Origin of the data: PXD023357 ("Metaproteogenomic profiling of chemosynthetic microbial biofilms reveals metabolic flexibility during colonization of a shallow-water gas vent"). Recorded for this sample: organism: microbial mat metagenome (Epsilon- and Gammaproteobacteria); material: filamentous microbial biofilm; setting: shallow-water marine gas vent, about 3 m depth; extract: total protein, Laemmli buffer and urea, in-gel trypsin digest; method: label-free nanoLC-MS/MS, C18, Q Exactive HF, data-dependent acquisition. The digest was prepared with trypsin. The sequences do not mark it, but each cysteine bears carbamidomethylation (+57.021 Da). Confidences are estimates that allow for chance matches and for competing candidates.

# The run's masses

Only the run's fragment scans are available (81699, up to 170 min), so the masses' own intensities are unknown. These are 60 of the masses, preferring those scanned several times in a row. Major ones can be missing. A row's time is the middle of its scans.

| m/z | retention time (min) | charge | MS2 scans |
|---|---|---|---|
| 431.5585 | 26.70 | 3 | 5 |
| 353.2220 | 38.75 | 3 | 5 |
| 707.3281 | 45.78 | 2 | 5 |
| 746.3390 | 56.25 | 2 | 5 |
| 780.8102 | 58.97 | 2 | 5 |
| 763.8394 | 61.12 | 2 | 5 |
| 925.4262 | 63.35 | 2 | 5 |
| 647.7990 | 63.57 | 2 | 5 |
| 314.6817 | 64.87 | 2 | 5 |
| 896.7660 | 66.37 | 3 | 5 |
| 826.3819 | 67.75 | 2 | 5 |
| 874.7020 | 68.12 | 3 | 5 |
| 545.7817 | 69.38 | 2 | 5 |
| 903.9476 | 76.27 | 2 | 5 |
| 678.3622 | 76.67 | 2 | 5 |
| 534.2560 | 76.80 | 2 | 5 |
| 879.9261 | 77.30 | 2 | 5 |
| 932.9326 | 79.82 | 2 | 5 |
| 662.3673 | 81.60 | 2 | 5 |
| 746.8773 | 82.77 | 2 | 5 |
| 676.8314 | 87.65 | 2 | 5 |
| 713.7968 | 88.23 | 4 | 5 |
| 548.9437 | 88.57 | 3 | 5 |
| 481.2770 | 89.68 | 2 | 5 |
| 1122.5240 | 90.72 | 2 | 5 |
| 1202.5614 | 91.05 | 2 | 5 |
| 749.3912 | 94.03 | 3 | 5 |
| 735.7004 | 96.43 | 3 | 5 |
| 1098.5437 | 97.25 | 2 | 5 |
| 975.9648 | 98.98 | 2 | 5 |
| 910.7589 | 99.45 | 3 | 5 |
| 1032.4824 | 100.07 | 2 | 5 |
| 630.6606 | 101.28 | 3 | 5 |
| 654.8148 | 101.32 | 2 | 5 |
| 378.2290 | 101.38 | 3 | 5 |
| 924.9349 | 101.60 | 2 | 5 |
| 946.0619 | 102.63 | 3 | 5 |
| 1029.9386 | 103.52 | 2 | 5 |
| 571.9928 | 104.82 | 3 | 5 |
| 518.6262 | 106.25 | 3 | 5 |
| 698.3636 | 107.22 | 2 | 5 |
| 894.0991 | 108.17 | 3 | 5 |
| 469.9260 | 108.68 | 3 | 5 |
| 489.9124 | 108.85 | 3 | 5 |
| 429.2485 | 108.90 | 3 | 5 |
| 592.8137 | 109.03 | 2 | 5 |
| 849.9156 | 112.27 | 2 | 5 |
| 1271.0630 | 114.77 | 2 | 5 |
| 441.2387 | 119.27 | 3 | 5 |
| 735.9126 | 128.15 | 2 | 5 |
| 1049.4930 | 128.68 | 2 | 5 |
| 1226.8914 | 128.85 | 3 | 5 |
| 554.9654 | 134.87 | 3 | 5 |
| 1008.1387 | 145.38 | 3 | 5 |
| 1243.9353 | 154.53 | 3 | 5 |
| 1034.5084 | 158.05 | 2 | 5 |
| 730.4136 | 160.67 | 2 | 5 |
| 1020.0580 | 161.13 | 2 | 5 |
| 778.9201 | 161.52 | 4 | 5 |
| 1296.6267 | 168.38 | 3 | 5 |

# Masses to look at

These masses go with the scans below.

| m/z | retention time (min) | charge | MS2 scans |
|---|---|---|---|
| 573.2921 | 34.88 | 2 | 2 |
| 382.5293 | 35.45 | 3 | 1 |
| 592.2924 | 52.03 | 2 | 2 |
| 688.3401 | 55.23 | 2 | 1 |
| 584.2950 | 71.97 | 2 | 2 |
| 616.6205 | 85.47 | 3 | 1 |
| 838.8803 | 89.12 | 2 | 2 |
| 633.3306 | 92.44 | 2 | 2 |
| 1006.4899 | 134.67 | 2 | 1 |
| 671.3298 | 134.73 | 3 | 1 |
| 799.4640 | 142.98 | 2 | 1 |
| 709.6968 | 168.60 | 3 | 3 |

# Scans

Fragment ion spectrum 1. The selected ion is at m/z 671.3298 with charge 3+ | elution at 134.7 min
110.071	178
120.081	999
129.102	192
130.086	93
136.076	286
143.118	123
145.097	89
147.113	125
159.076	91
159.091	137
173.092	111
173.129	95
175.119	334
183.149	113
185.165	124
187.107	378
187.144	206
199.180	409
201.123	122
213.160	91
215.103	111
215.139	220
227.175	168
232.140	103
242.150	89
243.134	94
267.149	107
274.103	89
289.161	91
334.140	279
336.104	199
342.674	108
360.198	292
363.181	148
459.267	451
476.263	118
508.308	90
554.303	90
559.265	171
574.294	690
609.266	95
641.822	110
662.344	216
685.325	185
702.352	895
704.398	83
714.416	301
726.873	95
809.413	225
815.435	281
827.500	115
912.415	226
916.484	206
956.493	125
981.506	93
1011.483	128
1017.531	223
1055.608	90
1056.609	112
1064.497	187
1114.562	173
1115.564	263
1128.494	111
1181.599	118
Matches: {"ADFFQN[Deamidated]GTITTLQDVANR": "90%"}
Peak identities: 120.08: imm(F), 159.08: a2, 175.12: y1, 187.11: internal-DV-CO, 187.14: internal-TI-CO, 215.10: internal-DV, 215.14: internal-TI, 242.15: internal-LQ, 274.10: internal-N[Deamidated]GT, 289.16: y2, 334.14: b3, 342.67: y6-H2O^2+, 360.20: y3, 459.27: y4, 574.29: y5, 609.27: b5, 685.33: y6-NH3, 702.35: y6, 815.44: y7, 916.48: y8, 1017.53: y9

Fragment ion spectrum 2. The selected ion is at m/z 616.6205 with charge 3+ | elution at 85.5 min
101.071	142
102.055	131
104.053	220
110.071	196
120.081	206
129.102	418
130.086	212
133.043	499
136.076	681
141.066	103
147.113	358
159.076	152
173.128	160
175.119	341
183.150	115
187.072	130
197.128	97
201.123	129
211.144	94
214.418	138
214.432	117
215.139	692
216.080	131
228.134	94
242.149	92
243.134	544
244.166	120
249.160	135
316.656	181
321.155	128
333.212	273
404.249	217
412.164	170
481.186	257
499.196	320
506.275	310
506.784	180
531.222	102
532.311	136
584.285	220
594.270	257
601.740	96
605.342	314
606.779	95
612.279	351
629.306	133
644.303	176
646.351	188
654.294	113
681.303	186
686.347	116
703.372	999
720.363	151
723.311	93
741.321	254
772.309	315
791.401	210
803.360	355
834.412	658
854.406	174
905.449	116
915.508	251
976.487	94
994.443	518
Matches: {"IEPPGCSLCMGNQASVK": "99%"}
Peak identities: 101.07: imm(Q), 102.06: imm(E), 104.05: imm(M), 129.10: y1-H2O, 130.09: y1-NH3, 133.04: imm(C(cam)), 141.07: internal-AS-H2O, 147.11: y1, 159.08: internal-AS, 173.13: internal-SL-CO, 201.12: internal-SL, 215.14: a2, 243.13: b2, 333.21: y3, 404.25: y4, 412.16: internal-PPGC, 499.20: internal-PPGCS, 532.31: y5, 612.28: internal-PPGCSL, 646.35: y6, 654.29: b6, 686.35: y7-NH3, 703.37: y7, 723.31: b7-H2O, 741.32: b7, 803.36: y15^2+, 834.41: y8, 854.41: b8, 994.44: y9

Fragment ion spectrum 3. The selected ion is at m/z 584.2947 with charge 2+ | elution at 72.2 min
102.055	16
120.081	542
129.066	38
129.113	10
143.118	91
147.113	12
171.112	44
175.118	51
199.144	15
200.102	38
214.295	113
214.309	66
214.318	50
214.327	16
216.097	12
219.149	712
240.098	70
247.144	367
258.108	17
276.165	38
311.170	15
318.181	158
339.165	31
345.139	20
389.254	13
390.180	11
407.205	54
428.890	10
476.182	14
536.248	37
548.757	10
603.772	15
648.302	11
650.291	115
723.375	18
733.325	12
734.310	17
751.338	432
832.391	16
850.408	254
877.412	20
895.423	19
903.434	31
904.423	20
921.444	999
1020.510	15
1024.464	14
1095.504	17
Matches: {"FVAVTNEMTR": "99%"}
Peak identities: 102.06: imm(E), 120.08: imm(F), 129.11: imm(R), 143.12: internal-VA-CO, 171.11: internal-VA, 175.12: y1, 216.10: internal-TN, 219.15: a2, 247.14: b2, 276.17: y2, 318.18: b3, 345.14: internal-TNE, 390.18: y3-NH3, 407.21: y3, 476.18: internal-TNEM, 536.25: y4, 650.29: y5, 733.33: y6-H2O, 734.31: y6-NH3, 751.34: y6, 832.39: y7-H2O, 850.41: y7, 903.43: y8-H2O, 904.42: y8-NH3, 921.44: y8, 1020.51: y9

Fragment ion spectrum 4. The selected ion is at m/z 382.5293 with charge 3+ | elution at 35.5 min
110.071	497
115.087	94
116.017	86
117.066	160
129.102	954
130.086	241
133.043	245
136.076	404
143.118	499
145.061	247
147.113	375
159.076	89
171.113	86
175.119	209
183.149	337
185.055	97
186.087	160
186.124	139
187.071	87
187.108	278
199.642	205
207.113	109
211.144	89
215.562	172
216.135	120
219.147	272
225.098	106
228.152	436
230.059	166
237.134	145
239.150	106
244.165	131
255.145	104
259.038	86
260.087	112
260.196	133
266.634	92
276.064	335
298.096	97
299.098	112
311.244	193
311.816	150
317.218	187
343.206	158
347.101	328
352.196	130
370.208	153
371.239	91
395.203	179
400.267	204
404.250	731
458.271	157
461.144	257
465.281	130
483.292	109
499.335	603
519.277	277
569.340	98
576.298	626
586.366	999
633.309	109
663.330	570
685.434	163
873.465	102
Matches: {"CDANVSVRPK": "99%"}
Peak identities: 129.10: y1-H2O, 130.09: y1-NH3, 133.04: a1, 147.11: y1, 244.17: y2, 276.06: b2, 343.21: internal-SVR, 347.10: b3, 400.27: y3, 461.14: b4, 499.34: y4, 569.34: y5-NH3, 586.37: y5, 685.43: y6

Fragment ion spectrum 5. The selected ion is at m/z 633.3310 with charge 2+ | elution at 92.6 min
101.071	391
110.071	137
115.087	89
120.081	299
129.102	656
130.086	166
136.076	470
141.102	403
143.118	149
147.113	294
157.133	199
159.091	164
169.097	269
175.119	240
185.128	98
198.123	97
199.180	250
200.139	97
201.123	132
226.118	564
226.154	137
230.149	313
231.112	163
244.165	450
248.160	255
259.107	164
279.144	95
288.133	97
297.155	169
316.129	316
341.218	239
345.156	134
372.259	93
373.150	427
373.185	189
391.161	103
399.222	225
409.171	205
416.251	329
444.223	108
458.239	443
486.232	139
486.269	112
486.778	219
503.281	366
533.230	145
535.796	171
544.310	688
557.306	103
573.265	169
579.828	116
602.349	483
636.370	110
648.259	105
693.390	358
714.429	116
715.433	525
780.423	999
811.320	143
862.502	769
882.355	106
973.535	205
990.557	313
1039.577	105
Matches: {"[Gln->pyro-Glu]-QFGGLSGYTKPK": "98%"}
Peak identities: 101.07: imm(Q), 120.08: imm(F), 129.10: y1-H2O, 130.09: y1-NH3, 136.08: imm(Y), 147.11: y1, 226.15: y2-H2O, 231.11: a2, 244.17: y2, 259.11: b2, 288.13: a3, 316.13: b3, 345.16: a4, 372.26: y3, 373.15: b4, 409.17: internal-SGYT, 458.24: a5, 486.23: b5, 573.27: b6, 636.37: y5, 693.39: y6, 780.42: y7

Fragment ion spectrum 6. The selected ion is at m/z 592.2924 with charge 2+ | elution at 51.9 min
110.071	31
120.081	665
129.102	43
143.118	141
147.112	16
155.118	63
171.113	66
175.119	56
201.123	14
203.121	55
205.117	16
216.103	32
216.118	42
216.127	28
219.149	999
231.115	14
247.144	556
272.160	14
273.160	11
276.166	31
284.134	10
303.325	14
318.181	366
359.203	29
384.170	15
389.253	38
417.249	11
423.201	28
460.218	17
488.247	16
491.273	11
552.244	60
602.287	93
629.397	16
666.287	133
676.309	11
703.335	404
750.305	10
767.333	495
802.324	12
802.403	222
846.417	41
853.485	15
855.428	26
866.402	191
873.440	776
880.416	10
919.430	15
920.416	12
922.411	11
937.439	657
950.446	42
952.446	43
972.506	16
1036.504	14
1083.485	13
Against scan 3, this peptide measures about 16.00 Da heavier. The peaks in common include scan 3's b2, b3, y1 and y2. Shifted by that mass: that scan's y3 to 423.20, y4 to 552.24, y5 to 666.29, y6 to 767.33, y7 to 866.40.
Matches: {"FVAVTNEM[Oxidation]TR": "99%"}
Peak identities: 120.08: imm(F), 143.12: internal-VA-CO, 171.11: internal-VA, 175.12: y1, 201.12: internal-VT, 219.15: a2, 247.14: b2, 272.16: internal-AVT, 276.17: y2, 318.18: b3, 359.20: y3-CH4SO, 384.17: y6^2+, 389.25: a4, 417.25: b4, 423.20: y3, 460.22: y8-H2O^2+, 488.25: y4-CH4SO, 552.24: y4, 602.29: y5-CH4SO, 666.29: y5, 703.34: y6-CH4SO, 750.31: y6-NH3, 767.33: y6, 802.40: y7-CH4SO, 866.40: y7, 873.44: y8-CH4SO, 919.43: y8-H2O, 920.42: y8-NH3, 937.44: y8, 972.51: y9-CH4SO, 1036.50: y9

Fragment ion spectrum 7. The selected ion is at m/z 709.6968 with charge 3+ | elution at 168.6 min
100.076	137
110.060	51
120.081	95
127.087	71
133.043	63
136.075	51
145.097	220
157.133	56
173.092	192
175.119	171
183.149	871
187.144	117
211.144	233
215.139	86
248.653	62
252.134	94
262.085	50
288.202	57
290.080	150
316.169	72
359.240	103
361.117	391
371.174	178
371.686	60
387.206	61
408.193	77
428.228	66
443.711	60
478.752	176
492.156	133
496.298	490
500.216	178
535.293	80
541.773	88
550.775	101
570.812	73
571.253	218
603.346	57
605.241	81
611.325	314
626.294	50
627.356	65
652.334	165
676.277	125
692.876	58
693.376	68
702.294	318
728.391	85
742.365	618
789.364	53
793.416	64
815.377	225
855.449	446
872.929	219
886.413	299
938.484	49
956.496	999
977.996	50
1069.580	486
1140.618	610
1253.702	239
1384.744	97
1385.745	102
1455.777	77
Matches: {"ATPICEAMLAITLMDHALR": "99%"}
Peak identities: 133.04: imm(C(cam)), 145.10: a2, 173.09: b2, 175.12: y1, 183.15: internal-PI-CO, 187.14: internal-IT-CO, 211.14: internal-PI, 215.14: internal-IT, 248.65: y4^2+, 252.13: b3-H2O, 262.09: internal-CE-CO, 288.20: y2, 290.08: internal-CE, 316.17: internal-AML, 359.24: y3, 361.12: internal-CEA, 371.17: internal-PIC, 371.69: y6^2+, 387.21: internal-AMLA, 428.23: y7^2+, 478.75: y8^2+, 492.16: internal-CEAM, 496.30: y4, 500.22: internal-PICE, 535.29: y9^2+, 570.81: y10^2+, 571.25: internal-PICEA, 611.33: y5, 627.36: y11^2+, 652.33: y17^3+, 692.88: y12^2+, 693.38: y12^2+ isotope, 702.29: internal-PICEAM, 728.39: y13^2+, 742.37: y6, 855.45: y7, 872.93: y15^2+, 938.48: y8-H2O, 956.50: y8, 978.00: y17^2+, 1069.58: y9, 1140.62: y10, 1253.70: y11, 1384.74: y12, 1385.75: y12 isotope, 1455.78: y13

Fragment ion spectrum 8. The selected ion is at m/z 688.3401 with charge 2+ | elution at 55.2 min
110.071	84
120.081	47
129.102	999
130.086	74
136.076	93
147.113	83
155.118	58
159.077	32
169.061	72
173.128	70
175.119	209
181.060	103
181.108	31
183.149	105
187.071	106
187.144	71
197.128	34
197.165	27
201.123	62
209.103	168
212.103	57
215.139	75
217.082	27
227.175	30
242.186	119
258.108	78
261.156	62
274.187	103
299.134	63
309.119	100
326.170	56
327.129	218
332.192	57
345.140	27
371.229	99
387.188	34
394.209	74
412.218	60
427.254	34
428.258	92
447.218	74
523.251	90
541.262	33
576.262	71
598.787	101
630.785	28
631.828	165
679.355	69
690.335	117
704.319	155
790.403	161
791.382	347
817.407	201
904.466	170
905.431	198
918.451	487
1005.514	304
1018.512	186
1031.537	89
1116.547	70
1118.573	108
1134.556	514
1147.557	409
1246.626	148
Matches: {"EGASITIQEDANK": "99%"}
Peak identities: 129.10: y1-H2O, 130.09: y1-NH3, 147.11: y1, 159.08: a2, 169.06: b2-H2O, 187.07: b2, 258.11: b3, 261.16: y2, 327.13: b4-H2O, 332.19: y3, 345.14: b4, 447.22: y4, 541.26: b6-H2O, 576.26: y5, 704.32: y6, 817.41: y7, 918.45: y8, 1031.54: y9, 1118.57: y10, 1246.63: y12

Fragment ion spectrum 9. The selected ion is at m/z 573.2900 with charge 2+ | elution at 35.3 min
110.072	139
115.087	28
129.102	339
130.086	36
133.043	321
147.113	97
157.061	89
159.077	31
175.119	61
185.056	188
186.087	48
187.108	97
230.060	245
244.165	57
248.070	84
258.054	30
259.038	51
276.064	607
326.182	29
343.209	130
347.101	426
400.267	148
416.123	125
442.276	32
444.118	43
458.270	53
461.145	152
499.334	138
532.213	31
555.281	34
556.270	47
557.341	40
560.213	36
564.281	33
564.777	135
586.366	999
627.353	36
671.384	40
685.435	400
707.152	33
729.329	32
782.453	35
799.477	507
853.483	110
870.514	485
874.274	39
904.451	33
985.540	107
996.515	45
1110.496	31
Same neutral mass as scan 4, in a different charge state and at about the same time. The peaks in common include scan 4's b3, b4, y1, y2, y3, y4, y5 and y6.
Matches: {"CDANVSVRPK": "99%"}
Peak identities: 129.10: y1-H2O, 130.09: y1-NH3, 133.04: a1, 147.11: y1, 186.09: internal-AN, 187.11: internal-VS, 244.17: y2, 248.07: a2, 258.05: b2-H2O, 276.06: b2, 343.21: internal-SVR, 347.10: b3, 400.27: y3, 442.28: internal-VSVR, 444.12: b4-NH3, 461.15: b4, 499.33: y4, 560.21: b5, 564.28: parent-H2O^2+, 564.78: parent-NH3^2+, 586.37: y5, 685.44: y6, 782.45: y7-NH3, 799.48: y7, 853.48: y8-NH3, 870.51: y8, 985.54: y9

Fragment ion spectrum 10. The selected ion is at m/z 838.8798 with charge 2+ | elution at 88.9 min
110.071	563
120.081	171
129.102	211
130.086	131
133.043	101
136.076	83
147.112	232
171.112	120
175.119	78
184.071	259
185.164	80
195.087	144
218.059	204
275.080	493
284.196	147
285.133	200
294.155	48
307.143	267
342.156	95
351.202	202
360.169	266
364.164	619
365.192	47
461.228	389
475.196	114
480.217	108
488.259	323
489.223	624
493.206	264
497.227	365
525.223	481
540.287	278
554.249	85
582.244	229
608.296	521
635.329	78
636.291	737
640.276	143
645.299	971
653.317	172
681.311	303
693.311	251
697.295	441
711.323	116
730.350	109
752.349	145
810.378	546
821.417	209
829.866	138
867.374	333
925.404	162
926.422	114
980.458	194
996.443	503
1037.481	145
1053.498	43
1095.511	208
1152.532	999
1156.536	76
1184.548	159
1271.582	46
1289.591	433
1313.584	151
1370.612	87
Matches: {"GCGVHGIADIGFEGCK": "99%"}
Peak identities: 110.07: imm(H), 120.08: imm(F), 129.10: y1-H2O, 130.09: y1-NH3, 133.04: imm(C(cam)), 147.11: y1, 218.06: b2, 275.08: b3, 294.16: internal-GVH, 307.14: y2, 364.16: y3, 475.20: y4-H2O, 493.21: y4, 640.28: y5, 653.32: a7, 681.31: b7, 697.30: y6, 730.35: y14^2+, 752.35: b8, 810.38: y7, 829.87: parent-H2O^2+, 867.37: b9, 925.40: y8, 980.46: b10, 996.44: y9, 1037.48: b11, 1184.55: b12, 1313.58: b13, 1370.61: b14

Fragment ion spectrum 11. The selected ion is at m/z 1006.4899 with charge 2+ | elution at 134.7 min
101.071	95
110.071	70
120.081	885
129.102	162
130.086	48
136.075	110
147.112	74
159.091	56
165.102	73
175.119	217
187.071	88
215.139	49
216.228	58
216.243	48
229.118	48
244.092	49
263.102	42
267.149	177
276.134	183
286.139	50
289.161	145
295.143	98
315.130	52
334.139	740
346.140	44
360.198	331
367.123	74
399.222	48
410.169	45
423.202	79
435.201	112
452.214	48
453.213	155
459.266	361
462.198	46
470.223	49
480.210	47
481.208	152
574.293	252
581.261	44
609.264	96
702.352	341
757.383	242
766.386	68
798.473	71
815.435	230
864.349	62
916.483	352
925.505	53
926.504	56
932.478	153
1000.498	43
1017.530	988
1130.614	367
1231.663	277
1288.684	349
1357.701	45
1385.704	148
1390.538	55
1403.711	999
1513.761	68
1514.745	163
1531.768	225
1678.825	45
The same neutral mass as scan 1, in a different charge state and at about the same time. Recurring here: scan 1's y2, y3, y4, y5, y6, y7, y8 and y9.
Matches: {"ADFFQN[Deamidated]GTITTLQDVANR": "99%"}
Peak identities: 101.07: imm(Q), 120.08: imm(F), 175.12: y1, 187.07: b2, 215.14: internal-TI, 244.09: internal-QN[Deamidated], 263.10: internal-DF, 267.15: internal-FF-CO, 276.13: internal-FQ, 286.14: internal-DVA, 289.16: y2, 295.14: internal-FF, 334.14: b3, 360.20: y3, 410.17: internal-DFF, 423.20: internal-FFQ, 453.21: a4, 459.27: y4, 481.21: b4, 574.29: y5, 609.26: b5, 702.35: y6, 757.38: y14-H2O^2+, 766.39: y14^2+, 815.44: y7, 864.35: b8-H2O, 916.48: y8, 1000.50: y9-NH3, 1017.53: y9, 1130.61: y10, 1231.66: y11, 1288.68: y12, 1385.70: y13-H2O, 1403.71: y13, 1513.76: y14-H2O, 1514.75: y14-NH3, 1531.77: y14, 1678.83: y15

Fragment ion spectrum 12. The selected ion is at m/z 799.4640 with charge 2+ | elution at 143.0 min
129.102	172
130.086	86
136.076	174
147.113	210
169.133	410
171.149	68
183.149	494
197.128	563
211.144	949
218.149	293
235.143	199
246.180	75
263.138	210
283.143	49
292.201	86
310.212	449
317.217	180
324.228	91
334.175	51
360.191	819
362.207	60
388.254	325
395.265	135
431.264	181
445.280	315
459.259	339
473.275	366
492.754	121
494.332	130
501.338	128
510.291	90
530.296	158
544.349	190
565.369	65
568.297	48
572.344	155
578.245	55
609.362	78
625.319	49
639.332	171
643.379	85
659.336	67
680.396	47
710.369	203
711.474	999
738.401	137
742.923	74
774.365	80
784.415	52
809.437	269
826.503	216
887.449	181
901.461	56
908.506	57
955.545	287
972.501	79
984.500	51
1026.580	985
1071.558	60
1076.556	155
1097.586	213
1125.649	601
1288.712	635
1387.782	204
Matches: {"LPVYVAEDPLLAVAK": "99%"}
Peak identities: 129.10: y1-H2O, 130.09: y1-NH3, 136.08: imm(Y), 147.11: y1, 169.13: internal-PV-CO, 183.15: a2, 197.13: internal-PV, 211.14: b2, 218.15: y2, 235.14: internal-VY-CO, 263.14: internal-VY, 292.20: b3-H2O, 310.21: b3, 317.22: y3, 324.23: internal-PLL, 334.18: internal-YVA, 360.19: internal-PVY, 362.21: internal-VYV, 388.25: y4, 395.27: internal-PLLA, 445.28: a4, 459.26: internal-PVYV, 473.28: b4, 494.33: internal-PLLAV, 501.34: y5, 530.30: internal-PVYVA, 544.35: a5, 565.37: internal-PLLAVA, 572.34: b5, 643.38: b6, 659.34: internal-PVYVAE, 711.47: y7, 742.92: y14^2+, 826.50: y8, 887.45: b8, 955.55: y9, 984.50: b9, 1026.58: y10, 1097.59: b10, 1125.65: y11, 1288.71: y12, 1387.78: y13

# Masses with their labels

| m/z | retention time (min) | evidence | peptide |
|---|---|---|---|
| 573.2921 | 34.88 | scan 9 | CDANVSVRPK |
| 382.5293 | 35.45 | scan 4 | CDANVSVRPK |
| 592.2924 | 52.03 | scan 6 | FVAVTNEM[Oxidation]TR |
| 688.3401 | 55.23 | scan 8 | EGASITIQEDANK |
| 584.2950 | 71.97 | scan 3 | FVAVTNEMTR |
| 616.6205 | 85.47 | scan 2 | IEPPGCSLCMGNQASVK |
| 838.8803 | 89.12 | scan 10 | GCGVHGIADIGFEGCK |
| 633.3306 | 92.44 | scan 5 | [Gln->pyro-Glu]-QFGGLSGYTKPK |
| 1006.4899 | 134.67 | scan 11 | ADFFQN[Deamidated]GTITTLQDVANR |
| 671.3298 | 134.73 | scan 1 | ADFFQN[Deamidated]GTITTLQDVANR |
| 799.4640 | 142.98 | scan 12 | LPVYVAEDPLLAVAK |
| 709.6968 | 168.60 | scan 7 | ATPICEAMLAITLMDHALR |